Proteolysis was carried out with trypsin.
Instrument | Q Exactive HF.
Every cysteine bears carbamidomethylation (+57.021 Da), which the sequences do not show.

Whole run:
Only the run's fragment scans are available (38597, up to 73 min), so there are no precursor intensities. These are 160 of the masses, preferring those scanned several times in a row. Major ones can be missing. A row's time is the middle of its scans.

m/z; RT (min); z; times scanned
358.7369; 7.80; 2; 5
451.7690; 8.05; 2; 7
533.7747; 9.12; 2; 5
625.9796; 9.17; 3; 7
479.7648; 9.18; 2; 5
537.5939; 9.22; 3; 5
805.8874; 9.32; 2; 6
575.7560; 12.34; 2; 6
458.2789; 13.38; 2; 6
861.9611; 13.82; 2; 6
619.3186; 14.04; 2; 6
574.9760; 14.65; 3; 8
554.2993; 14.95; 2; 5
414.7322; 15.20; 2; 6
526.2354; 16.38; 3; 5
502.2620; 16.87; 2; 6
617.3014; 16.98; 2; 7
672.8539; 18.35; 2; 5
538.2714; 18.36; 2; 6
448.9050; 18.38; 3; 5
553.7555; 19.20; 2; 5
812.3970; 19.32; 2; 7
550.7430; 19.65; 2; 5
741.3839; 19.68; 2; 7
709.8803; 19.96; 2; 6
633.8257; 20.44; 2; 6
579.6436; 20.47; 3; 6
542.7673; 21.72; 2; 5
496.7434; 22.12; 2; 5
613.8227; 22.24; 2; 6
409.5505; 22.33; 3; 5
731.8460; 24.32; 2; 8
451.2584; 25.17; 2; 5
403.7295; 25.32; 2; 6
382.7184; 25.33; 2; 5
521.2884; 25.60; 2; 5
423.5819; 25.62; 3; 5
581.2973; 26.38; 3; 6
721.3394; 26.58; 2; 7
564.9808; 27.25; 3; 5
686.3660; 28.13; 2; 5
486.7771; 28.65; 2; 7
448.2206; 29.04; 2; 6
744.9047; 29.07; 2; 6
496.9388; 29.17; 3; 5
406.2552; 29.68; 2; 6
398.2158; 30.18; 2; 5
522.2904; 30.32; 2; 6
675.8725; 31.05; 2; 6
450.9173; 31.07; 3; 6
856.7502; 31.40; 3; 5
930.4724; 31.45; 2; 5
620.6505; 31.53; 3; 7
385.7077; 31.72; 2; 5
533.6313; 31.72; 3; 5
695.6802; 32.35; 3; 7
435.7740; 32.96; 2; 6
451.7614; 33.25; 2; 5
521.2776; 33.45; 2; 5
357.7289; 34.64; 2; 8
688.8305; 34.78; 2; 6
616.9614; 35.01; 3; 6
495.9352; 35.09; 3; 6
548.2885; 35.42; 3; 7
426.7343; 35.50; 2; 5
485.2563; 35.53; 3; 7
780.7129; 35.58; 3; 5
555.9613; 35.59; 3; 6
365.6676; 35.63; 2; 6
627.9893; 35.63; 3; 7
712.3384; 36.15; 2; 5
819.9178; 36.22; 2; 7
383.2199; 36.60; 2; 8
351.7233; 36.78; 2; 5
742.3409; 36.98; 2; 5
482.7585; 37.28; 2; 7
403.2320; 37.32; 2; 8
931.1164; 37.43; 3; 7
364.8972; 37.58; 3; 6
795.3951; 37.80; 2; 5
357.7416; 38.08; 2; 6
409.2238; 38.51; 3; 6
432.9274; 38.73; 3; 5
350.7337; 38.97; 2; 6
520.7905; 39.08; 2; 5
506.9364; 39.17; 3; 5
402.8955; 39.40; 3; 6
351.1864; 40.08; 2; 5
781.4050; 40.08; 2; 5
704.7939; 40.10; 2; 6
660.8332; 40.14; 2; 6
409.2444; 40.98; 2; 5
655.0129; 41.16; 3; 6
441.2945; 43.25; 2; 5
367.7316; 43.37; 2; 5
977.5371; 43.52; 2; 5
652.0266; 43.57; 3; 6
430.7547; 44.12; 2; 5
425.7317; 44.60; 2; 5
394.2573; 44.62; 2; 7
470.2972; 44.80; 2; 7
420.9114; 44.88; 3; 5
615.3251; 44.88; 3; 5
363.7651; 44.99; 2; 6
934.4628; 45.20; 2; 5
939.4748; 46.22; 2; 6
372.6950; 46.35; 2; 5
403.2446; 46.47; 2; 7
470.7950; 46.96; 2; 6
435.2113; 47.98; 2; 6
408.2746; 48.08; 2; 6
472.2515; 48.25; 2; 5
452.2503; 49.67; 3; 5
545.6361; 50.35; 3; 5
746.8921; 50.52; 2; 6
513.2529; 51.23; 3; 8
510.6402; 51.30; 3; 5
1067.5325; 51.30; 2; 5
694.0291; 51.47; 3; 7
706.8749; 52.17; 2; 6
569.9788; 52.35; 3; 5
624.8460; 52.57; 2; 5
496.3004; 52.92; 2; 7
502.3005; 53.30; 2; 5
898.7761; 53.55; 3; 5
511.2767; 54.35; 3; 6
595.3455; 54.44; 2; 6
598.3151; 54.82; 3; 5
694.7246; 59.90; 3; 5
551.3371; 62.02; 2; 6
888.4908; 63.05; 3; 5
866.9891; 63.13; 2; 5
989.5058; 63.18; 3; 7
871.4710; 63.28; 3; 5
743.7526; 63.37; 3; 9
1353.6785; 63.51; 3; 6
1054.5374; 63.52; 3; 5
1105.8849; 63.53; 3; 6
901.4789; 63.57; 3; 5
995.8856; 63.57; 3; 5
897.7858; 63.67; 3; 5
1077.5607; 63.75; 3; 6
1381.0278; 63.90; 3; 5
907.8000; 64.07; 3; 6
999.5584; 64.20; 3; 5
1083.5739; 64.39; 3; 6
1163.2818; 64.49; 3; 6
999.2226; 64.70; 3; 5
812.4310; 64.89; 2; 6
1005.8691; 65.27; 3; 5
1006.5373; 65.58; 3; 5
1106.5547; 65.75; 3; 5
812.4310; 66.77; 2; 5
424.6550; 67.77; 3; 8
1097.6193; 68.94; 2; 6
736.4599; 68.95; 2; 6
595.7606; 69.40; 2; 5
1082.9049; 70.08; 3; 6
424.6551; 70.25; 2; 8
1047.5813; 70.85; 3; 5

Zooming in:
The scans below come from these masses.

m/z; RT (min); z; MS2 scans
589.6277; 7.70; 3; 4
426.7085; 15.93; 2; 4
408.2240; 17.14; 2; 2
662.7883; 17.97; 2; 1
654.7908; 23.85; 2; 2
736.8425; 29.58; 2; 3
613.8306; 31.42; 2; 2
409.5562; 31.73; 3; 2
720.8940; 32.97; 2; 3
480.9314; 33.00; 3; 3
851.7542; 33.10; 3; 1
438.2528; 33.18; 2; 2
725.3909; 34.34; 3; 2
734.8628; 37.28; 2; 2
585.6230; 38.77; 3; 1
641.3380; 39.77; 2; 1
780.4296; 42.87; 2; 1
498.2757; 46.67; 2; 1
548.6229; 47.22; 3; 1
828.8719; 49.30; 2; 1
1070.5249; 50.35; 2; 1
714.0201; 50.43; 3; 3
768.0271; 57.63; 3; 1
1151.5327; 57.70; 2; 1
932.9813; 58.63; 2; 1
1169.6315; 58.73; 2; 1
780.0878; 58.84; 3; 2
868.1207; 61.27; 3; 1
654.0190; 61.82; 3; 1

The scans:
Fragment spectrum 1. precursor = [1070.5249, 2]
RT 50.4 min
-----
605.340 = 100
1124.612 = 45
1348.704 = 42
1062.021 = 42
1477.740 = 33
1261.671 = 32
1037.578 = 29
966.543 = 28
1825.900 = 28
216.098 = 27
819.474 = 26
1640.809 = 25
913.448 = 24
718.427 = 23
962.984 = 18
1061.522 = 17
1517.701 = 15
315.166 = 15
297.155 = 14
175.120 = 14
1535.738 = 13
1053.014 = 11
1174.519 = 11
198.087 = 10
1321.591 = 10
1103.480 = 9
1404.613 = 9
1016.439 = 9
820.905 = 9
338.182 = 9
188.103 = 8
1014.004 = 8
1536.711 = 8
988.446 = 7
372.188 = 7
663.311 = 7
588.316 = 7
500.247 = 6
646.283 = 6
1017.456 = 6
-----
Candidate: NTVGQYESHTGFTLPGLYR
Chance of being right: 99%
Alternative assignments: none
Ion assignments: y1 = 175.120 | y2 = 338.182 | y5 = 605.340 | y6 = 718.427 | y7 = 819.474 | y8 = 966.543 | y10 = 1124.612 | y11 = 1261.671 | y12 = 1348.704 | y13 = 1477.740 | y14 = 1640.809 | y14++ = 820.905 | y16 = 1825.900 | y16++ = 913.448 | y17++ = 962.984 | b2 = 216.098 | b3 = 315.166 | b4 = 372.188 | b5 = 500.247 | b6 = 663.311 | b9 = 1016.439 | b11 = 1174.519 | b12 = 1321.591 | y5-NH3 = 588.316 | b2-H2O = 198.087 | b3-H2O = 297.155 | b6-NH3 = 646.283 | b13-H2O = 1404.613 | b14-H2O = 1517.701 | a2 = 188.103 | a9 = 988.446 | parent-H2O++ = 1061.522 | parent-NH3++ = 1062.021

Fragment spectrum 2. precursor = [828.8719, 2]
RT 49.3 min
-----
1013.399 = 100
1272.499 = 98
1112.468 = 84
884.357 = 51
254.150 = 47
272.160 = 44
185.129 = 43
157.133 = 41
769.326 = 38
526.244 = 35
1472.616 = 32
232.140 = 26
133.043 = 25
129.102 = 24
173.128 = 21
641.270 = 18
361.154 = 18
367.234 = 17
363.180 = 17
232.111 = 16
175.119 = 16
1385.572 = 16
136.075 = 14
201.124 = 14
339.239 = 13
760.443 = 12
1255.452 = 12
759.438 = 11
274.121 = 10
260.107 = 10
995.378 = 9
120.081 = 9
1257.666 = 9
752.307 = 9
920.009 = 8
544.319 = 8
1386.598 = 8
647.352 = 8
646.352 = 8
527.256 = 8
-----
Candidate: AVTLCVEDQDYMGR
Chance of being right: 99%
Alternative assignments: none
Ion assignments: y1 = 175.119 | y2 = 232.140 | y3 = 363.180 | y4 = 526.244 | y5 = 641.270 | y6 = 769.326 | y7 = 884.357 | y8 = 1013.399 | y9 = 1112.468 | y10 = 1272.499 | y11 = 1385.572 | b3 = 272.160 | y6-NH3 = 752.307 | b3-H2O = 254.150 | b4-H2O = 367.234 | int. VT-CO = 173.128 | int. VT = 201.124 | int. CV-CO = 232.111 | int. CV = 260.107 | int. LC = 274.121 | C(cam) immonium = 133.043 | Y immonium = 136.075

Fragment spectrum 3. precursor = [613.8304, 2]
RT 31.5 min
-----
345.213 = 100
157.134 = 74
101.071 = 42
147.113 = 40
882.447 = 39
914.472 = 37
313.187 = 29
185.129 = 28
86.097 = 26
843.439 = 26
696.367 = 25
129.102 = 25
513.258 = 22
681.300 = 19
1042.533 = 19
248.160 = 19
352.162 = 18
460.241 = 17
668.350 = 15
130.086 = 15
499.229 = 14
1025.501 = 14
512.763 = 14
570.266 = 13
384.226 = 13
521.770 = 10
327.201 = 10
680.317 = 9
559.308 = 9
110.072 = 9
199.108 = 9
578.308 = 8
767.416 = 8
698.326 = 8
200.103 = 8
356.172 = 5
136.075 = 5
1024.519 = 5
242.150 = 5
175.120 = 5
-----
Candidate: ALQAFHVDPTK
Chance of being right: 99%
Alternative assignments: none
Ion assignments: y1 = 147.113 | y2 = 248.160 | y3 = 345.213 | y4 = 460.241 | y5 = 559.308 | y6 = 696.367 | y7 = 843.439 | y8 = 914.472 | y9 = 1042.533 | y9++ = 521.770 | y10++ = 578.308 | b2 = 185.129 | b3 = 313.187 | b4 = 384.226 | b6 = 668.350 | b7 = 767.416 | b8 = 882.447 | y1-H2O = 129.102 | y1-NH3 = 130.086 | y3-H2O = 327.201 | y9-H2O = 1024.519 | y9-NH3 = 1025.501 | y9-H2O++ = 512.763 | y9-NH3++ = 513.258 | a2 = 157.134 | int. PT = 199.108 | int. QA = 200.103 | int. LQ = 242.150 | int. HVD = 352.162 | int. AFH = 356.172 | int. FHVD = 499.229 | L/I immonium = 86.097 | Q immonium = 101.071 | H immonium = 110.072

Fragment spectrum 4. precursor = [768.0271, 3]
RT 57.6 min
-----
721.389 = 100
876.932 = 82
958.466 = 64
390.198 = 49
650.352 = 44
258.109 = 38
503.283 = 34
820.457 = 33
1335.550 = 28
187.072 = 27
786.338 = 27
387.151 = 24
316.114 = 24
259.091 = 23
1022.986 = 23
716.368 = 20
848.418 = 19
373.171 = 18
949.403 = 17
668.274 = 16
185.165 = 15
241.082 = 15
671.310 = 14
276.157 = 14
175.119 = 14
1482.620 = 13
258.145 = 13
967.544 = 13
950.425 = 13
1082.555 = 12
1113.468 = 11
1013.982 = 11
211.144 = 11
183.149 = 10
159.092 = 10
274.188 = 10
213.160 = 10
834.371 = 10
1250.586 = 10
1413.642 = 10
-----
Candidate: AGEEYGGGRDLDDFVAFINEK
Chance of being right: 99%
Alternative assignments: none
Ion assignments: y2 = 276.157 | y3 = 390.198 | y4 = 503.283 | y5 = 650.352 | y6 = 721.389 | y7 = 820.457 | y9 = 1082.555 | y15++ = 848.418 | y16++ = 876.932 | y17++ = 958.466 | y18++ = 1022.986 | b3 = 258.109 | b4 = 387.151 | b13 = 1335.550 | b13++ = 668.274 | b14 = 1482.620 | y2-H2O = 258.145 | y3-NH3 = 373.171 | y18-H2O++ = 1013.982 | int. GE = 187.072 | int. EE-H2O = 241.082 | int. EE = 259.091 | int. GEE = 316.114

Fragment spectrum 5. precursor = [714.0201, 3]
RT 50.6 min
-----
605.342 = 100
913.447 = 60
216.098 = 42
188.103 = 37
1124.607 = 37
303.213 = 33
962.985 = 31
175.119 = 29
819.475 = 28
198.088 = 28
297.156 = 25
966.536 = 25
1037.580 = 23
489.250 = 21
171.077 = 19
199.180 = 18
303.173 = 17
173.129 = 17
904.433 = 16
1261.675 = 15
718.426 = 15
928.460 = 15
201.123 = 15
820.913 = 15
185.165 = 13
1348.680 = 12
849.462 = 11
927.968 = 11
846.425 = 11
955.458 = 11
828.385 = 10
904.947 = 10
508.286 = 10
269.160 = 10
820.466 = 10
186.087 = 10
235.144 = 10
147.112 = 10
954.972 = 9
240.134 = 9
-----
The same neutral mass as scan 1, at another charge and at about the same time. The peaks in common include scan 1's y7, y8, y10, y11, y12, y14++, y16++ and y17++.
Candidate: NTVGQYESHTGFTLPGLYR
Chance of being right: 99%
Alternative assignments: none
Ion assignments: y1 = 175.119 | y4 = 508.286 | y5 = 605.342 | y5++ = 303.173 | y6 = 718.426 | y7 = 819.475 | y8 = 966.536 | y10 = 1124.607 | y11 = 1261.675 | y12 = 1348.680 | y14++ = 820.913 | y16++ = 913.447 | y17++ = 962.985 | b2 = 216.098 | y16-H2O++ = 904.433 | y16-NH3++ = 904.947 | b2-H2O = 198.088 | b3-H2O = 297.156 | a2 = 188.103 | int. TV-CO = 173.129 | int. GQ = 186.087 | int. TV = 201.123

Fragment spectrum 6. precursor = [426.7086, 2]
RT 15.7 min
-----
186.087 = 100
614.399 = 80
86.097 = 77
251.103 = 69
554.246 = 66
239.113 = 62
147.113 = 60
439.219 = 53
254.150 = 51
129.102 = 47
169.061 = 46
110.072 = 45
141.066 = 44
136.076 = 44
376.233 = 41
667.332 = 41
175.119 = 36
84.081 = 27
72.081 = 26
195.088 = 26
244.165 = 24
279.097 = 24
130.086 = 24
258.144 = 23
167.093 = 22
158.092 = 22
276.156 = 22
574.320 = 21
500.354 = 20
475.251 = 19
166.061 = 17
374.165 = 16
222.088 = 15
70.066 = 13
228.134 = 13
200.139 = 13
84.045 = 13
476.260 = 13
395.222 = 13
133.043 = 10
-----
Candidate: ANIDYEK
Chance of being right: 98%
Alternative assignments: none
Ion assignments: y1 = 147.113 | y2 = 276.156 | y3 = 439.219 | y4 = 554.246 | y5 = 667.332 | b2 = 186.087 | y1-H2O = 129.102 | y1-NH3 = 130.086 | y2-H2O = 258.144 | b2-NH3 = 169.061 | a2 = 158.092 | int. NI-CO = 200.139 | int. NI = 228.134 | int. DY-CO = 251.103 | int. DY = 279.097 | E-H2O immonium = 84.045 | K-NH3 immonium = 84.081 | L/I immonium = 86.097 | Y immonium = 136.076

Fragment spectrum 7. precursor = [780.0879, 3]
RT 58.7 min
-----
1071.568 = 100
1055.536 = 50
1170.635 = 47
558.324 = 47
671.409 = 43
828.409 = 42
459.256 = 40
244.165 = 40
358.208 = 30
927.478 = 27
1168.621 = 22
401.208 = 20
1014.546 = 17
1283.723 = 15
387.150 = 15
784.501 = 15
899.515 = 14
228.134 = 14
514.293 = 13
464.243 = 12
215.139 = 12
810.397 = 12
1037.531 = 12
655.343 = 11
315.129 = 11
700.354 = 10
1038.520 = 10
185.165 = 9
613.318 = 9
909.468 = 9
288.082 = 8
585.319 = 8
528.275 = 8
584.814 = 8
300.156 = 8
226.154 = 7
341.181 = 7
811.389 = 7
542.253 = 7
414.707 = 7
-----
Candidate: LTAEVGQ(deam)QVQIVGDDLLVTNPK
Chance of being right: 80%
Alternative assignments: LTAEVGQQ(deam)VQIVGDDLLVTNPK [15%]
Ion assignments for the leading candidate: y2 = 244.165 | y3 = 358.208 | y4 = 459.256 | y5 = 558.324 | y6 = 671.409 | y8 = 899.515 | y9 = 1014.546 | y10 = 1071.568 | y11 = 1170.635 | y12 = 1283.723 | b2 = 215.139 | b7 = 700.354 | b8 = 828.409 | b9 = 927.478 | b10 = 1055.536 | b11 = 1168.621 | y2-H2O = 226.154 | y3-NH3 = 341.181 | b8-H2O = 810.397 | b8-NH3 = 811.389 | b9-H2O = 909.468 | b10-H2O = 1037.531 | b10-NH3 = 1038.520 | int. QV = 228.134 | int. GDD = 288.082 | int. AEV = 300.156 | int. GQ(deam)Q = 315.129 | int. VGDD = 387.150

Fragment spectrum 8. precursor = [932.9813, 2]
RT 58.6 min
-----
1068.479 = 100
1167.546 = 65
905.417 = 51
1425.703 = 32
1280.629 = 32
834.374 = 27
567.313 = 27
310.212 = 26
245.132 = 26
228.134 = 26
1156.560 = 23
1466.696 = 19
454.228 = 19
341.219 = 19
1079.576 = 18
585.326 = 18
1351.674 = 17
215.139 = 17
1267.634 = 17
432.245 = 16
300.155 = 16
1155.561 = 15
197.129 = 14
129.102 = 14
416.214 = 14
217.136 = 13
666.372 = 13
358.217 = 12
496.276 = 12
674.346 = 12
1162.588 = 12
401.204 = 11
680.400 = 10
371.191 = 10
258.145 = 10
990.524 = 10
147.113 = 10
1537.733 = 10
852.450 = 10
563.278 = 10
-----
Candidate: LTLADALVYACNQGVEK
Chance of being right: 99%
Alternative assignments: none
Ion assignments: y1 = 147.113 | y4 = 432.245 | y6 = 674.346 | y7 = 834.374 | y8 = 905.417 | y9 = 1068.479 | y10 = 1167.546 | y11 = 1280.629 | y12 = 1351.674 | y13 = 1466.696 | y14 = 1537.733 | b2 = 215.139 | b6 = 585.326 | y1-H2O = 129.102 | y2-H2O = 258.145 | b2-H2O = 197.129 | b3-H2O = 310.212 | b5-H2O = 496.276 | b6-H2O = 567.313 | b7-H2O = 680.400 | int. LAD = 300.155 | int. LADA = 371.191 | int. TLAD = 401.204

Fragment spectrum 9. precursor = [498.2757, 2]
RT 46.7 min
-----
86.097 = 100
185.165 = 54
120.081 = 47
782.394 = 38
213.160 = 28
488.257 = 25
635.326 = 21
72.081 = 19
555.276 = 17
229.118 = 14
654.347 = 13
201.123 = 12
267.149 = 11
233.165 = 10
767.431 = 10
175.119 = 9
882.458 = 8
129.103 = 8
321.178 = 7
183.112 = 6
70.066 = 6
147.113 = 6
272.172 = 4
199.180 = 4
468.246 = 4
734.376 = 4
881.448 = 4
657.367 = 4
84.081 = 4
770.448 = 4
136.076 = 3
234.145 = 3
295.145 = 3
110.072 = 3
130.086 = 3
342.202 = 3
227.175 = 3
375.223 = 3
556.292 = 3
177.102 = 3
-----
Candidate: LVFFGNAAR at M+1
Chance of being right: 90%
Alternative assignments: none
Ion assignments: y1 = 175.119 | y5 = 488.257 | y6 = 635.326 | y7 = 782.394 | b2 = 213.160 | a2 = 185.165 | int. FF-CO = 267.149 | int. FF = 295.145 | V immonium = 72.081 | L/I immonium = 86.097 | F immonium = 120.081

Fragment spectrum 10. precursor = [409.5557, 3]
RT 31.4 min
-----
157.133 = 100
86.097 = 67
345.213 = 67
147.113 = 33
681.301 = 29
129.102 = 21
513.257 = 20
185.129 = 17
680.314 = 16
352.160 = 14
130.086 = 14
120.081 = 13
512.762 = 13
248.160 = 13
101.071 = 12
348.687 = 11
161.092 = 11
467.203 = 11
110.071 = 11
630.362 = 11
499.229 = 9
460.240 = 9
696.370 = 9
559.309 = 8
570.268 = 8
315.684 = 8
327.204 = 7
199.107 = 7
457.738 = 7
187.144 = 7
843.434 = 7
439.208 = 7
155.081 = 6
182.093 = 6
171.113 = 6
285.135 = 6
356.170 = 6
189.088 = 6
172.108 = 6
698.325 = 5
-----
The same neutral mass as scan 3, in a different charge state and at about the same time. Recurring here: scan 3's b2, y1, y2, y3, y4, y5, y6 and y7.
Candidate: ALQAFHVDPTK
Chance of being right: 99%
Alternative assignments: none
Ion assignments: y1 = 147.113 | y2 = 248.160 | y3 = 345.213 | y4 = 460.240 | y5 = 559.309 | y6 = 696.370 | y6++ = 348.687 | y7 = 843.434 | y8++ = 457.738 | b2 = 185.129 | y1-H2O = 129.102 | y1-NH3 = 130.086 | y3-H2O = 327.204 | y9-H2O++ = 512.762 | y9-NH3++ = 513.257 | a2 = 157.133 | int. PT-CO = 171.113 | int. PT = 199.107 | int. FH = 285.135 | int. HVD = 352.160 | int. AFH = 356.170 | int. FHVD = 499.229 | L/I immonium = 86.097 | Q immonium = 101.071 | H immonium = 110.071 | F immonium = 120.081

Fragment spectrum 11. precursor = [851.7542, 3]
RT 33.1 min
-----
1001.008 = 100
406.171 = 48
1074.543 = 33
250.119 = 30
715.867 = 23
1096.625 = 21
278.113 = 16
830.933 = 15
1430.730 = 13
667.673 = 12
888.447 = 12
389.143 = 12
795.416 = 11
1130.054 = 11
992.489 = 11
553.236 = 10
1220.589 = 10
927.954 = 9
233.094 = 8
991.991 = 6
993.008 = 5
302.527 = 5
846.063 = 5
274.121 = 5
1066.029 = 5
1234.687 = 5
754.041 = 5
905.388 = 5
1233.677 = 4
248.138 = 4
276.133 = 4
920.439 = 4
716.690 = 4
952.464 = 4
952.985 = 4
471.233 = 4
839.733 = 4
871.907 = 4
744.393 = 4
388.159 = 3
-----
Candidate: NYQFPQDAGPMAHPVRPHSYIK
Chance of being right: 90%
Alternative assignments: none
Ion assignments: y6 = 744.393 | y9 = 1096.625 | y10 = 1233.677 | y14++ = 795.416 | y15++ = 830.933 | y16++ = 888.447 | y17++ = 952.464 | y18++ = 1001.008 | y19++ = 1074.543 | y19+++ = 716.690 | b2 = 278.113 | b3 = 406.171 | b4 = 553.236 | y18-H2O++ = 991.991 | y18-NH3++ = 992.489 | y19-NH3++ = 1066.029 | y20-NH3++ = 1130.054 | b3-H2O = 388.159 | b3-NH3 = 389.143 | a2 = 250.119 | parent-NH3+++ = 846.063 | int. QF-CO = 248.138 | int. QF = 276.133 | y10 iso1 = 1234.687

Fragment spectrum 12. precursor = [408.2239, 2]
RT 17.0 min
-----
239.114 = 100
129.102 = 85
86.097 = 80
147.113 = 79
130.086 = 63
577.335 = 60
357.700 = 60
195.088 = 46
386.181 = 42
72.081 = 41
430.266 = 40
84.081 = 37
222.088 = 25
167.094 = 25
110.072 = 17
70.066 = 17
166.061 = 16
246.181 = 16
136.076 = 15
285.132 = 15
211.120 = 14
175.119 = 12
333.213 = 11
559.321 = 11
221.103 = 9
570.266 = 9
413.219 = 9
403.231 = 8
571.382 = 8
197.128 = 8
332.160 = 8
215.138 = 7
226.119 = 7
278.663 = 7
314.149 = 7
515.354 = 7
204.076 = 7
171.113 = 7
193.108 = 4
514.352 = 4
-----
Candidate: THFPSVK
Chance of being right: 99%
Alternative assignments: none
Ion assignments: y1 = 147.113 | y2 = 246.181 | y3 = 333.213 | y4 = 430.266 | y5 = 577.335 | y6++ = 357.700 | b2 = 239.114 | b3 = 386.181 | b5 = 570.266 | y1-H2O = 129.102 | y1-NH3 = 130.086 | y5-H2O = 559.321 | b2-H2O = 221.103 | a2 = 211.120 | int. HF = 285.132 | int. FPS-H2O = 314.149 | int. FPS = 332.160 | P immonium = 70.066 | V immonium = 72.081 | K-NH3 immonium = 84.081 | H immonium = 110.072

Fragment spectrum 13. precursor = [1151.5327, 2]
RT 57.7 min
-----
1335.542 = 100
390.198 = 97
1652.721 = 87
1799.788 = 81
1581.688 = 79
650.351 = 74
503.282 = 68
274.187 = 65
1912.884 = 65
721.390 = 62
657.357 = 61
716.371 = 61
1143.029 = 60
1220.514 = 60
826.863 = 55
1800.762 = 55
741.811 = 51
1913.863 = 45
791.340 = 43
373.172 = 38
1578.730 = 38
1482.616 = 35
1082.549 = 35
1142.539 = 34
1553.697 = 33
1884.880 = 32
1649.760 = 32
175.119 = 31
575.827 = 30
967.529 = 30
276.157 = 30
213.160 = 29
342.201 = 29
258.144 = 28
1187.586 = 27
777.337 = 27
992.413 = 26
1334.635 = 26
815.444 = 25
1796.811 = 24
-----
The same neutral mass as scan 4, at another charge and at about the same time. The peaks in common include that scan's b13, b14, y2, y3, y4, y5, y6 and y9.
Candidate: AGEEYGGGRDLDDFVAFINEK
Chance of being right: 90%
Alternative assignments: none
Ion assignments: y2 = 276.157 | y3 = 390.198 | y4 = 503.282 | y5 = 650.351 | y6 = 721.390 | y8 = 967.529 | y9 = 1082.549 | b10 = 992.413 | b12 = 1220.514 | b13 = 1335.542 | b14 = 1482.616 | b14++ = 741.811 | b15 = 1581.688 | b15++ = 791.340 | b16 = 1652.721 | b16++ = 826.863 | b17 = 1799.788 | b18 = 1912.884 | y2-H2O = 258.144 | y3-NH3 = 373.172 | a15 = 1553.697 | a18 = 1884.880 | parent-H2O++ = 1142.539 | parent-NH3++ = 1143.029

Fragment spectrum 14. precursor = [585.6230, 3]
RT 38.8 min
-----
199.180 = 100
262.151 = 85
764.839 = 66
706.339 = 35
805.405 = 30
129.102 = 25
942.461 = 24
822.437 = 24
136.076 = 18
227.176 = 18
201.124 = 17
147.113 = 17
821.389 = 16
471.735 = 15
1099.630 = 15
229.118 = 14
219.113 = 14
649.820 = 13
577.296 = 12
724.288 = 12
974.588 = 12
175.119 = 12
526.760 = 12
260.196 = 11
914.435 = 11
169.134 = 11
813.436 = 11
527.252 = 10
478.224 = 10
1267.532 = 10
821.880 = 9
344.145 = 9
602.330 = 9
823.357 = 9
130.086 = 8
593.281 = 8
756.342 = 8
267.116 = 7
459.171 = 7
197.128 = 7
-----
Candidate: no peptide assigned

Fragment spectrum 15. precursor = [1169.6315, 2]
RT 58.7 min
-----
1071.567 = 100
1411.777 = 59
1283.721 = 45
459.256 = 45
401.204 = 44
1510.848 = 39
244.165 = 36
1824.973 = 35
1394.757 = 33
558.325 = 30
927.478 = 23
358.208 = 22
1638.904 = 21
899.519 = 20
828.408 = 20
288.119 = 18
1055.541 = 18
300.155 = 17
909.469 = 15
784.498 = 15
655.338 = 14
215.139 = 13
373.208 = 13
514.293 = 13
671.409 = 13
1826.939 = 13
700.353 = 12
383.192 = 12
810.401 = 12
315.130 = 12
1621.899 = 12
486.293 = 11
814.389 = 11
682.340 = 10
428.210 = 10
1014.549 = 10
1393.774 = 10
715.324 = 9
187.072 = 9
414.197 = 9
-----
Candidate: LTAEVGQ(deam)QVQIVGDDLLVTNPK
Chance of being right: 98%
Alternative assignments: none
Ion assignments: y2 = 244.165 | y3 = 358.208 | y4 = 459.256 | y5 = 558.325 | y6 = 671.409 | y7 = 784.498 | y8 = 899.519 | y9 = 1014.549 | y10 = 1071.567 | y12 = 1283.721 | y13 = 1411.777 | y14 = 1510.848 | y15 = 1638.904 | y17 = 1824.973 | b2 = 215.139 | b7 = 700.353 | b8 = 828.408 | b9 = 927.478 | b10 = 1055.541 | y13-H2O = 1393.774 | y13-NH3 = 1394.757 | b7-H2O = 682.340 | b8-H2O = 810.401 | b9-H2O = 909.469 | int. GQ(deam) = 187.072 | int. AEV = 300.155 | int. GQ(deam)Q = 315.130 | int. TAEV = 401.204 | int. VGQ(deam)Q = 414.197

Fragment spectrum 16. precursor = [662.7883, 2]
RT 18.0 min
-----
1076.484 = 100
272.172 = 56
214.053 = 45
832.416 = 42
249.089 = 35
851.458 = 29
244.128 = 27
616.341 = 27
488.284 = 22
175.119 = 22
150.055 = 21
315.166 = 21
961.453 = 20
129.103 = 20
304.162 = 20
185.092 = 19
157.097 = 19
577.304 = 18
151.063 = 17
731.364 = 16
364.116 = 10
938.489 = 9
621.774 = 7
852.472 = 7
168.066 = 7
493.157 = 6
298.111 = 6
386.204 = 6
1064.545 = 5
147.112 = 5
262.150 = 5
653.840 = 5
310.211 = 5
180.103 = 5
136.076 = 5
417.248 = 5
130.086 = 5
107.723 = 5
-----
Candidate: TM(ox)DETDQAIER
Chance of being right: 99%
Alternative assignments: none
Ion assignments: y1 = 175.119 | y2 = 304.162 | y3 = 417.248 | y4 = 488.284 | y5 = 616.341 | y6 = 731.364 | y7 = 832.416 | y8 = 961.453 | y9 = 1076.484 | b2 = 249.089 | b3 = 364.116 | b4 = 493.157 | b2-CH4SO = 185.092

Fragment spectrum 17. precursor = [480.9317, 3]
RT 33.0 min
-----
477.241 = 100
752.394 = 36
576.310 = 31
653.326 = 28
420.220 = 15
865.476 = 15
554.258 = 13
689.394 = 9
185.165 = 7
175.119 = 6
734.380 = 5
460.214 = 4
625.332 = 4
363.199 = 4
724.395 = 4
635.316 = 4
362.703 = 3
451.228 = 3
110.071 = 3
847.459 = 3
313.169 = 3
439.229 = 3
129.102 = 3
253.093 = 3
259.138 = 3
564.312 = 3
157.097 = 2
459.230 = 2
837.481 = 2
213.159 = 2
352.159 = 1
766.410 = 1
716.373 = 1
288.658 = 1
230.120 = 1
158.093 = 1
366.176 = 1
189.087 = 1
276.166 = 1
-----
Candidate: STIHDVVLVGGSTR
Chance of being right: 99%
Alternative assignments: none
Ion assignments: y1 = 175.119 | y2 = 276.166 | y3 = 363.199 | y4 = 420.220 | y5 = 477.241 | y6 = 576.310 | y6++ = 288.658 | y7 = 689.394 | b2 = 189.087 | b4 = 439.229 | b5 = 554.258 | b6 = 653.326 | b7 = 752.394 | b8 = 865.476 | y1-NH3 = 158.093 | y2-NH3 = 259.138 | y5-H2O = 459.230 | y5-NH3 = 460.214 | y5-H2O++ = 230.120 | b6-H2O = 635.316 | b7-H2O = 734.380 | b8-H2O = 847.459 | a6 = 625.332 | a7 = 724.395 | a8 = 837.481 | int. VG-CO = 129.102 | int. VG = 157.097 | int. VL-CO = 185.165 | int. VL = 213.159 | int. HD = 253.093 | int. HDV = 352.159 | int. IHD = 366.176 | int. HDVV = 451.228 | H immonium = 110.071

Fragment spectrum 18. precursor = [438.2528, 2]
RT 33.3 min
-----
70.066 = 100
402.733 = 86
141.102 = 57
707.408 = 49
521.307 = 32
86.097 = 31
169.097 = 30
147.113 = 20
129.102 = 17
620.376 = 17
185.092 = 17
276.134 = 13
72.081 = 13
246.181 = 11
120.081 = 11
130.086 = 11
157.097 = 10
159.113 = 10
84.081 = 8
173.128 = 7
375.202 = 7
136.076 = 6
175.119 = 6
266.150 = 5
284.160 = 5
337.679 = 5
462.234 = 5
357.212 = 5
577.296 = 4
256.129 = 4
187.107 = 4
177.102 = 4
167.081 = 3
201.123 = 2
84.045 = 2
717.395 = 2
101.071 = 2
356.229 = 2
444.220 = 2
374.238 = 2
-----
Candidate: APSVFQVK
Chance of being right: 99%
Alternative assignments: none
Ion assignments: y1 = 147.113 | y2 = 246.181 | y3 = 374.238 | y4 = 521.307 | y5 = 620.376 | y6 = 707.408 | y7++ = 402.733 | b2 = 169.097 | b3 = 256.129 | y1-H2O = 129.102 | y1-NH3 = 130.086 | y3-H2O = 356.229 | y3-NH3 = 357.212 | a2 = 141.102 | int. PS-CO = 157.097 | int. SV-CO = 159.113 | int. PS-H2O = 167.081 | int. PS = 185.092 | int. SV = 187.107 | int. PSV-H2O = 266.150 | int. FQ = 276.134 | int. PSV = 284.160 | int. VFQ = 375.202 | int. SVFQ = 462.234 | P immonium = 70.066 | V immonium = 72.081 | Q-NH3 immonium = 84.045 | K-NH3 immonium = 84.081 | Q immonium = 101.071 | F immonium = 120.081

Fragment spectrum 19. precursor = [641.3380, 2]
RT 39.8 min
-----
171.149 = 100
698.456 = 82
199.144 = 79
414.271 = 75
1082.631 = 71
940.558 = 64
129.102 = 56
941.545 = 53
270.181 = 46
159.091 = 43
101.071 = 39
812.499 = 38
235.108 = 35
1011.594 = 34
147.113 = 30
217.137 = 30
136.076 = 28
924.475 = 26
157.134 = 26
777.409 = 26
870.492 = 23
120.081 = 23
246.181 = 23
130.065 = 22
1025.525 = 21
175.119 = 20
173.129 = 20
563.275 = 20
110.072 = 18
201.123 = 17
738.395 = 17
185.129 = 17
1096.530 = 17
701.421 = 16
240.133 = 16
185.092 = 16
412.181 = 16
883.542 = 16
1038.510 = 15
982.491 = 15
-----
Candidate: DPQADLLDPAVK
Chance of being right: 90%
Alternative assignments: none
Ion assignments: y1 = 147.113 | y2 = 246.181 | y4 = 414.271 | y8 = 870.492 | b4 = 412.181 | y1-H2O = 129.102 | a2 = 185.092 | Q immonium = 101.071
Probably mixed in: VVAAGANPVLITR (2+, m/z 640.89): y1 = 175.119 | b2 = 199.144 | b3 = 270.181 | y6 = 698.456 | y7 = 812.499 | y9 = 940.558 | y10 = 1011.594 | y11 = 1082.631

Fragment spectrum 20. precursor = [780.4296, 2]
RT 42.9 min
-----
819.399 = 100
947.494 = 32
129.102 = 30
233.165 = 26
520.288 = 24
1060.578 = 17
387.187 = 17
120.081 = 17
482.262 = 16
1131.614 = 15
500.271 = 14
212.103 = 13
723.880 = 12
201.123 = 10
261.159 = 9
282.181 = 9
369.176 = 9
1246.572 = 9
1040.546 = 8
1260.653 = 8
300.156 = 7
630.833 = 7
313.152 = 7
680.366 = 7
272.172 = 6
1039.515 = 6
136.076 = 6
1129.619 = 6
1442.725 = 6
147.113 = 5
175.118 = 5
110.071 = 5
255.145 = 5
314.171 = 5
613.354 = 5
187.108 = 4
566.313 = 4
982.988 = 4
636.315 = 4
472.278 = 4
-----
Candidate: ISVEALKPSDTFPR
Chance of being right: 99%
Alternative assignments: none
Ion assignments: y1 = 175.118 | y2 = 272.172 | y4 = 520.288 | y7 = 819.399 | y8 = 947.494 | y9 = 1060.578 | y10 = 1131.614 | y10++ = 566.313 | y11 = 1260.653 | y11++ = 630.833 | y12++ = 680.366 | y13++ = 723.880 | b2 = 201.123 | b5 = 500.271 | b6 = 613.354 | y2-NH3 = 255.145 | b3-H2O = 282.181 | b5-H2O = 482.262 | a5 = 472.278 | int. SV = 187.108 | int. VEA = 300.156 | int. EAL = 314.171 | int. SVEA = 387.187 | F immonium = 120.081

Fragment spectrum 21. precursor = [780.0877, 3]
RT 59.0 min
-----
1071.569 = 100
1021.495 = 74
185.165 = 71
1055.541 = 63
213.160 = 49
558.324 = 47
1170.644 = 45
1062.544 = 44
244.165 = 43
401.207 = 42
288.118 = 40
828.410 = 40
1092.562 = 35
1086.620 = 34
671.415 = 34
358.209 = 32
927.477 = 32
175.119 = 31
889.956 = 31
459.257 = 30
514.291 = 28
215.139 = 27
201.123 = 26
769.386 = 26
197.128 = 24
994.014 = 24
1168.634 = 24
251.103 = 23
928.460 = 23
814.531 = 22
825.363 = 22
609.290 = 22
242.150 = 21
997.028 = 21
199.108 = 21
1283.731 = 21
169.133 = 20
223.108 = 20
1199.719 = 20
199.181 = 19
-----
The same neutral mass as scan 15, at another charge and at about the same time. A modification may sit on another residue here, which would move the fragments between the two sites. The peaks in common include that scan's b10, y2, y3, y4, y5, y6, y10 and y12.
Candidate: LTAEVGQQ(deam)VQIVGDDLLVTNPK
Chance of being right: 55%
Alternative assignments: LTAEVGQ(deam)QVQIVGDDLLVTNPK [40%]
Ion assignments for the leading candidate: y2 = 244.165 | y3 = 358.209 | y4 = 459.257 | y5 = 558.324 | y6 = 671.415 | y10 = 1071.569 | y11 = 1170.644 | y12 = 1283.731 | y20++ = 1062.544 | b2 = 215.139 | b5 = 514.291 | b8 = 828.410 | b9 = 927.477 | b10 = 1055.541 | b11 = 1168.634 | b2-H2O = 197.128 | int. IV-CO = 185.165 | int. VT = 201.123 | int. IV = 213.160 | int. QI = 242.150 | int. TAEV = 401.207

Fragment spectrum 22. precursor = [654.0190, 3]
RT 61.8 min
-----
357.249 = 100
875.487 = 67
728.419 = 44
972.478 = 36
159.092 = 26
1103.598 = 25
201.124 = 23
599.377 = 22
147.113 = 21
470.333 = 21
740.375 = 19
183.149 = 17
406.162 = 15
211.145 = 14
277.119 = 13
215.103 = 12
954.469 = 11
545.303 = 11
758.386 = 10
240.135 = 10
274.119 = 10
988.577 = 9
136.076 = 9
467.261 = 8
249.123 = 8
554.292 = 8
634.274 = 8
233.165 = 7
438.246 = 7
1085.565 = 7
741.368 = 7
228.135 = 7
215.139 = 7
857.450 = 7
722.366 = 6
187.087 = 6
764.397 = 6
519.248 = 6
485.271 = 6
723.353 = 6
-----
Candidate: EKNLSWVDIFEEIPIK
Chance of being right: 99%
Alternative assignments: none
Ion assignments: y1 = 147.113 | y3 = 357.249 | y4 = 470.333 | y5 = 599.377 | y6 = 728.419 | y7 = 875.487 | y7++ = 438.246 | y8 = 988.577 | y9 = 1103.598 | b4 = 485.271 | b6 = 758.386 | b7 = 857.450 | b8 = 972.478 | b9 = 1085.565 | b2-H2O = 240.135 | b4-H2O = 467.261 | b5-H2O = 554.292 | b6-H2O = 740.375 | b8-H2O = 954.469 | int. IP-CO = 183.149 | int. LS = 201.124 | int. IP = 211.145 | int. VD = 215.103 | int. NL = 228.135 | int. FE-CO = 249.123 | int. SW = 274.119 | int. FE = 277.119 | int. FEE = 406.162 | int. IFEE = 519.248 | W immonium = 159.092

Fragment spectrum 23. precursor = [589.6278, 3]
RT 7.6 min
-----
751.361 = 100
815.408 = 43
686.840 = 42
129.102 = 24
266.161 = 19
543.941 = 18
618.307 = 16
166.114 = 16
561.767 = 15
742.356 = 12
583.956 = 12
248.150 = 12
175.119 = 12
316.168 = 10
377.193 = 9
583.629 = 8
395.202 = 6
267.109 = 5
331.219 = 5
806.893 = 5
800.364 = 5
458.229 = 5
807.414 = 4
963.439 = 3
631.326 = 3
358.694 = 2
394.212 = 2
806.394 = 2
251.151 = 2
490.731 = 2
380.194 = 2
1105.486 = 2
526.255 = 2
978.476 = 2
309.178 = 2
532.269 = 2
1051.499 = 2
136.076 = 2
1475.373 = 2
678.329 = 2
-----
Candidate: HKEHIAAYGEGNERR
Chance of being right: 99%
Alternative assignments: none
Ion assignments: y1 = 175.119 | y2 = 331.219 | y2++ = 166.114 | y5 = 631.326 | y5++ = 316.168 | y8++ = 490.731 | y9 = 1051.499 | y9++ = 526.255 | y10++ = 561.767 | y11++ = 618.307 | y12++ = 686.840 | y12+++ = 458.229 | y13++ = 751.361 | y14++ = 815.408 | y14+++ = 543.941 | b2 = 266.161 | b3 = 395.202 | b4 = 532.269 | b6++ = 358.694 | b7++ = 394.212 | y6-H2O = 742.356 | y7-NH3 = 800.364 | y8-NH3 = 963.439 | y10-NH3 = 1105.486 | y12-NH3++ = 678.329 | y14-H2O++ = 806.394 | y14-NH3++ = 806.893 | b2-H2O = 248.150 | b3-H2O = 377.193 | parent-H2O+++ = 583.629 | parent-NH3+++ = 583.956 | int. HI = 251.151 | int. EH = 267.109 | int. EHI = 380.194 | Y immonium = 136.076

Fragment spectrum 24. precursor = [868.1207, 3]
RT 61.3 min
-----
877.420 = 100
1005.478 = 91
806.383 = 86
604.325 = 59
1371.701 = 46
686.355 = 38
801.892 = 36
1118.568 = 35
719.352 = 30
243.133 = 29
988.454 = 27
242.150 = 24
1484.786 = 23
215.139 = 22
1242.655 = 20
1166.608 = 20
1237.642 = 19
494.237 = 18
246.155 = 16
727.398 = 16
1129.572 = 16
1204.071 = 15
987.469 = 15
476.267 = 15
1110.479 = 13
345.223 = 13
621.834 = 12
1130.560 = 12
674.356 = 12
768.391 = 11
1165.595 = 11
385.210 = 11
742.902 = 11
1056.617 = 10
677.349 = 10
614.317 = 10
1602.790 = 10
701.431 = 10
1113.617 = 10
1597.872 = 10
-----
Candidate: IESIDSLKNLEEIIQASDGAMVAR
Chance of being right: 99%
Alternative assignments: none
Ion assignments: y2 = 246.155 | y3 = 345.223 | y4 = 476.267 | y6 = 604.325 | y7 = 719.352 | y8 = 806.383 | y9 = 877.420 | y10 = 1005.478 | y11 = 1118.568 | b2 = 243.133 | b10 = 1113.617 | b11 = 1242.655 | b11++ = 621.834 | b12 = 1371.701 | b12++ = 686.355 | b13 = 1484.786 | b13++ = 742.902 | b14 = 1597.872 | b21++ = 1129.572 | y10-H2O = 987.469 | y10-NH3 = 988.454 | y10-H2O++ = 494.237 | b12-H2O++ = 677.349 | a2 = 215.139 | int. IQ = 242.150

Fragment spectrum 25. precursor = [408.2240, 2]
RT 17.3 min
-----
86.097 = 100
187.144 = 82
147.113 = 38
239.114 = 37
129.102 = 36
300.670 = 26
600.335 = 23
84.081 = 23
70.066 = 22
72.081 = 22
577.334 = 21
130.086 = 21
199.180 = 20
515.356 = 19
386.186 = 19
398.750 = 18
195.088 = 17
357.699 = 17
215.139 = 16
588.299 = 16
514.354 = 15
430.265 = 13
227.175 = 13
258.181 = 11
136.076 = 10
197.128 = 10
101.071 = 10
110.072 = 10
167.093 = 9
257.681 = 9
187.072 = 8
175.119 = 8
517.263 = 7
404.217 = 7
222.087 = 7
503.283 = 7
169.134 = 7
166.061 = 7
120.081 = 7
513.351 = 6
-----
Same precursor as scan 12 and at about the same time. Recurring here: that scan's b2, b3, y1, y4, y5 and y6++.
Candidate: THFPSVK
Chance of being right: 95%
Alternative assignments: none
Ion assignments: y1 = 147.113 | y4 = 430.265 | y5 = 577.334 | y6++ = 357.699 | b2 = 239.114 | b3 = 386.186 | y1-H2O = 129.102 | y1-NH3 = 130.086 | P immonium = 70.066 | V immonium = 72.081 | K-NH3 immonium = 84.081 | H immonium = 110.072 | F immonium = 120.081

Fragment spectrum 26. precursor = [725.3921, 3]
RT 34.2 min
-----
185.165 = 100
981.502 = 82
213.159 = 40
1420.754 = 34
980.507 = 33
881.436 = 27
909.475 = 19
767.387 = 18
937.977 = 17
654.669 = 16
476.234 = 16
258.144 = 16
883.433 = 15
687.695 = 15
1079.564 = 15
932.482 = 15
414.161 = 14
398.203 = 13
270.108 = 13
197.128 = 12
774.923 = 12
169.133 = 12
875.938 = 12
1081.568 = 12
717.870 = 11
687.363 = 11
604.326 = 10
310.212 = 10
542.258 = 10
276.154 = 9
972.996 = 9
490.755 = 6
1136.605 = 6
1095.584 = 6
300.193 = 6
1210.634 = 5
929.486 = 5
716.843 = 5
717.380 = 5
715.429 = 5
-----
Candidate: VISGPGDKPMIVVNYKGE(me)EK
Chance of being right: 85%
Alternative assignments: none
Ion assignments: y2 = 276.154 | y4 = 476.234 | y5 = 604.326 | y6 = 767.387 | y7 = 881.436 | y8 = 980.507 | y8++ = 490.755 | y9 = 1079.564 | y12 = 1420.754 | y13++ = 774.923 | y16++ = 909.475 | y17++ = 937.977 | y18++ = 981.502 | y18+++ = 654.669 | b2 = 213.159 | b3 = 300.193 | b11 = 1095.584 | y2-H2O = 258.144 | y17-NH3++ = 929.486 | y18-NH3++ = 972.996 | a2 = 185.165 | int. PGD = 270.108 | int. PGDK = 398.203

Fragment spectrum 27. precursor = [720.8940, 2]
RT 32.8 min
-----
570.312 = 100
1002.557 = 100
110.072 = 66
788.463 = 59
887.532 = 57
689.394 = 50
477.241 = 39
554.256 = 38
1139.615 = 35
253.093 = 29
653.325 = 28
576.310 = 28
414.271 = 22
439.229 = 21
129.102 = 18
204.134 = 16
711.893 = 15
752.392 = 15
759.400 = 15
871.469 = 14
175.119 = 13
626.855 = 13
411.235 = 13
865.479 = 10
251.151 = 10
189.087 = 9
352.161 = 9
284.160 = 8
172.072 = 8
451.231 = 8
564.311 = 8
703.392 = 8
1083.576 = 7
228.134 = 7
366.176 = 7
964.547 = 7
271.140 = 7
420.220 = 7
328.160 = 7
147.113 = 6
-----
Same neutral mass as scan 17, at another charge and at about the same time. Shared peaks include that scan's b6, b7, b8, y1, y4, y5, y6 and y7.
Candidate: STIHDVVLVGGSTR
Chance of being right: 99%
Alternative assignments: none
Ion assignments: y1 = 175.119 | y4 = 420.220 | y5 = 477.241 | y6 = 576.310 | y7 = 689.394 | y8 = 788.463 | y9 = 887.532 | y10 = 1002.557 | y11 = 1139.615 | y11++ = 570.312 | y12++ = 626.855 | b2 = 189.087 | b4 = 439.229 | b5 = 554.256 | b6 = 653.325 | b7 = 752.392 | b8 = 865.479 | b9 = 964.547 | b3-H2O = 284.160 | a4 = 411.235 | parent-H2O++ = 711.893 | int. IH = 251.151 | int. HD = 253.093 | int. HDV = 352.161 | int. IHD = 366.176 | int. HDVV = 451.231 | H immonium = 110.072

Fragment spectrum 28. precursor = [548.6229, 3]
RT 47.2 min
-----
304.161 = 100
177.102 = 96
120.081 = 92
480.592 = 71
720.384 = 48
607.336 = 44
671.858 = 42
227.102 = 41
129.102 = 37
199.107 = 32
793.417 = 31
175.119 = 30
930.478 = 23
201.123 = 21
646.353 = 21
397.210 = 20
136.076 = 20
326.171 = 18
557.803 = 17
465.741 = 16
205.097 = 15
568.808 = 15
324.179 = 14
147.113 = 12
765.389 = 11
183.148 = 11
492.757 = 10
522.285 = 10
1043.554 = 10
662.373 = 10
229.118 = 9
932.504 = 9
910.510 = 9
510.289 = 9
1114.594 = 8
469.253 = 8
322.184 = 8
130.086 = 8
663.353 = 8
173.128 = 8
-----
Candidate: GFPEVALHFVKDER
Chance of being right: 99%
Alternative assignments: none
Ion assignments: y1 = 175.119 | y2 = 304.161 | y5 = 646.353 | y6 = 793.417 | y6++ = 397.210 | y7 = 930.478 | y7++ = 465.741 | y8 = 1043.554 | y8++ = 522.285 | y9 = 1114.594 | y9++ = 557.803 | y10++ = 607.336 | y11++ = 671.858 | y12++ = 720.384 | y12+++ = 480.592 | b2 = 205.097 | a2 = 177.102 | int. PE-CO = 199.107 | int. EV-CO = 201.123 | int. PE = 227.102 | int. EV = 229.118 | int. ALH = 322.184 | int. PEV = 326.171 | int. ALHF = 469.253 | int. PEVAL = 510.289 | F immonium = 120.081

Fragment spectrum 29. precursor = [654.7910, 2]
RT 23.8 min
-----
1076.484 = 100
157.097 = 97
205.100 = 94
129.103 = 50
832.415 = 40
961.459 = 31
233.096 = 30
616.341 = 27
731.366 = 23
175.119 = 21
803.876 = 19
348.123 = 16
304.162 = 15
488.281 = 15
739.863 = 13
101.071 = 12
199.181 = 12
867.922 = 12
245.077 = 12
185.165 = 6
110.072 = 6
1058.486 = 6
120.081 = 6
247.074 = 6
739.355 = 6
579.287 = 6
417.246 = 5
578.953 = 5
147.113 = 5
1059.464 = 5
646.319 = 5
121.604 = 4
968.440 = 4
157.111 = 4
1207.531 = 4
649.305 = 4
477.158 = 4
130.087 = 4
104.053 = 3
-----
Compared with scan 16, this peptide measures about 15.99 Da lighter. The peaks in common include scan 16's y2, y3, y4, y5, y6, y7, y8 and y9. Moved by the same mass: scan 16's b2 to 233.096, b3 to 348.123.
Candidate: TMDETDQAIER
Chance of being right: 99%
Alternative assignments: none
Ion assignments: y1 = 175.119 | y2 = 304.162 | y3 = 417.246 | y4 = 488.281 | y5 = 616.341 | y6 = 731.366 | y7 = 832.415 | y8 = 961.459 | y9 = 1076.484 | y10 = 1207.531 | b2 = 233.096 | b3 = 348.123 | y9-NH3 = 1059.464 | a2 = 205.100 | int. DE = 245.077 | int. MD = 247.074 | Q immonium = 101.071 | M immonium = 104.053

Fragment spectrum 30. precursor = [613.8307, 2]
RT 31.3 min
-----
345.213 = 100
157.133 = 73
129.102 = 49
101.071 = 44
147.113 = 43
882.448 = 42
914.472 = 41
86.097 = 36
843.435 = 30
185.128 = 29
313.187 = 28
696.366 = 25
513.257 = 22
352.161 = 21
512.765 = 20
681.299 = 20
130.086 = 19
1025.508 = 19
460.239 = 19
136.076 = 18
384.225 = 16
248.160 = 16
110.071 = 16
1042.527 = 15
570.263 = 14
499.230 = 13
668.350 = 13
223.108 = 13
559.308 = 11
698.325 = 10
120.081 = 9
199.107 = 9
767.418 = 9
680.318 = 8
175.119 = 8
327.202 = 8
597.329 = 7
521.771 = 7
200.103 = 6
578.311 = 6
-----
The same precursor as scan 3 and at about the same time. The peaks in common include scan 3's y4, y5, y6, y7, y8, y9, y9++ and y10++.
Candidate: ALQAFHVDPTK
Chance of being right: 99%
Alternative assignments: none
Ion assignments: y1 = 147.113 | y2 = 248.160 | y3 = 345.213 | y4 = 460.239 | y5 = 559.308 | y6 = 696.366 | y7 = 843.435 | y8 = 914.472 | y9 = 1042.527 | y9++ = 521.771 | y10++ = 578.311 | b2 = 185.128 | b3 = 313.187 | b4 = 384.225 | b6 = 668.350 | b7 = 767.418 | b8 = 882.448 | y1-H2O = 129.102 | y1-NH3 = 130.086 | y3-H2O = 327.202 | y9-NH3 = 1025.508 | y9-H2O++ = 512.765 | y9-NH3++ = 513.257 | a2 = 157.133 | int. PT = 199.107 | int. QA = 200.103 | int. HVD = 352.161 | int. FHVD = 499.230 | L/I immonium = 86.097 | Q immonium = 101.071 | H immonium = 110.071 | F immonium = 120.081

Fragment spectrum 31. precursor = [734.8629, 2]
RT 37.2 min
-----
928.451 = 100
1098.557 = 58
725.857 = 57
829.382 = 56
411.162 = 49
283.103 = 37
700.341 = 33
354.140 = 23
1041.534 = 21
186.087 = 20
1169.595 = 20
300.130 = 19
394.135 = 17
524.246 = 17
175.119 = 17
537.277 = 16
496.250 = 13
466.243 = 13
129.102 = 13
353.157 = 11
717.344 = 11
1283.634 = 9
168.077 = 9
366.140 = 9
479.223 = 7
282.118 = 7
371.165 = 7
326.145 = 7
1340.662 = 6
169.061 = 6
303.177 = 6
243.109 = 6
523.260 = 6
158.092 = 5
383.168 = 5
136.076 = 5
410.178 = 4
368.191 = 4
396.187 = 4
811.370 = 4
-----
Candidate: QGNAGIVEYAYQR
Chance of being right: 99%
Alternative assignments: none
Ion assignments: y1 = 175.119 | y2 = 303.177 | y3 = 466.243 | y4 = 537.277 | y5 = 700.341 | y6 = 829.382 | y7 = 928.451 | y8 = 1041.534 | y9 = 1098.557 | y10 = 1169.595 | y11 = 1283.634 | y12 = 1340.662 | b2 = 186.087 | b3 = 300.130 | b4 = 371.165 | y6-H2O = 811.370 | b2-H2O = 168.077 | b2-NH3 = 169.061 | b3-H2O = 282.118 | b3-NH3 = 283.103 | b4-H2O = 353.157 | b4-NH3 = 354.140 | b5-H2O = 410.178 | b5-NH3 = 411.162 | b6-H2O = 523.260 | b6-NH3 = 524.246 | a2 = 158.092 | parent-H2O++ = 725.857 | int. GNA = 243.109 | Y immonium = 136.076

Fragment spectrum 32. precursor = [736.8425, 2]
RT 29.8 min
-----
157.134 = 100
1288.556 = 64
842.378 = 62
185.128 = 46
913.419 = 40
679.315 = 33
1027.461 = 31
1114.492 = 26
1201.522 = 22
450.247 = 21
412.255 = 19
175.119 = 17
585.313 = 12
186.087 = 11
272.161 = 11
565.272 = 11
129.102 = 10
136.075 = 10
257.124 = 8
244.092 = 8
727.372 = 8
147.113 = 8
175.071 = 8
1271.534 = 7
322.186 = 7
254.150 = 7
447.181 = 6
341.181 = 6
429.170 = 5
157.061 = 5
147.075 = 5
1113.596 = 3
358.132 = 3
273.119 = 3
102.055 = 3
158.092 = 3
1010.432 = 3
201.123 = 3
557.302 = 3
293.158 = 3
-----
Candidate: AISSSNAYNDQFR
Chance of being right: 99%
Alternative assignments: none
Ion assignments: y1 = 175.119 | y2 = 322.186 | y3 = 450.247 | y4 = 565.272 | y5 = 679.315 | y6 = 842.378 | y7 = 913.419 | y8 = 1027.461 | y9 = 1114.492 | y10 = 1201.522 | y11 = 1288.556 | b2 = 185.128 | b3 = 272.161 | y1-NH3 = 158.092 | y8-NH3 = 1010.432 | y11-NH3 = 1271.534 | b3-H2O = 254.150 | b4-H2O = 341.181 | a2 = 157.134 | int. SS-CO = 147.075 | int. SS-H2O = 157.061 | int. SS = 175.071 | int. NA = 186.087 | int. IS = 201.123 | int. DQ = 244.092 | int. SNA = 273.119 | int. NDQ = 358.132 | Y immonium = 136.075

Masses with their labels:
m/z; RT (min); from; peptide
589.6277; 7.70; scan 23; HKEHIAAYGEGNERR
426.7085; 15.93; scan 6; ANIDYEK
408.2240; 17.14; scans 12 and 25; THFPSVK
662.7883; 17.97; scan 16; TM(ox)DETDQAIER
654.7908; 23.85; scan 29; TMDETDQAIER
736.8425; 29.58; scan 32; AISSSNAYNDQFR
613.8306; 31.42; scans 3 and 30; ALQAFHVDPTK
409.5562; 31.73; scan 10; ALQAFHVDPTK
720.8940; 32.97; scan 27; STIHDVVLVGGSTR
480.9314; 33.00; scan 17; STIHDVVLVGGSTR
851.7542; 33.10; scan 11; NYQFPQDAGPMAHPVRPHSYIK
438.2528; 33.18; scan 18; APSVFQVK
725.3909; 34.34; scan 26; VISGPGDKPMIVVNYKGE(me)EK
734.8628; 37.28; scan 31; QGNAGIVEYAYQR
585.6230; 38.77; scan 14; unlabelled
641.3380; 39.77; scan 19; DPQADLLDPAVK
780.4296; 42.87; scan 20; ISVEALKPSDTFPR
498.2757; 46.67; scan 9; LVFFGNAAR at M+1
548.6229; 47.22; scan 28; GFPEVALHFVKDER
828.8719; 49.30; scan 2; AVTLCVEDQDYMGR
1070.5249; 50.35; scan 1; NTVGQYESHTGFTLPGLYR
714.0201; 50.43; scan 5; NTVGQYESHTGFTLPGLYR
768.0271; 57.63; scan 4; AGEEYGGGRDLDDFVAFINEK
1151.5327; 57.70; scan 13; AGEEYGGGRDLDDFVAFINEK
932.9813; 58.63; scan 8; LTLADALVYACNQGVEK
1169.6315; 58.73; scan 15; LTAEVGQ(deam)QVQIVGDDLLVTNPK
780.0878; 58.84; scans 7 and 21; LTAEVGQ(deam)QVQIVGDDLLVTNPK (site uncertain)
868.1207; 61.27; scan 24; IESIDSLKNLEEIIQASDGAMVAR
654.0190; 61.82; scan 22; EKNLSWVDIFEEIPIK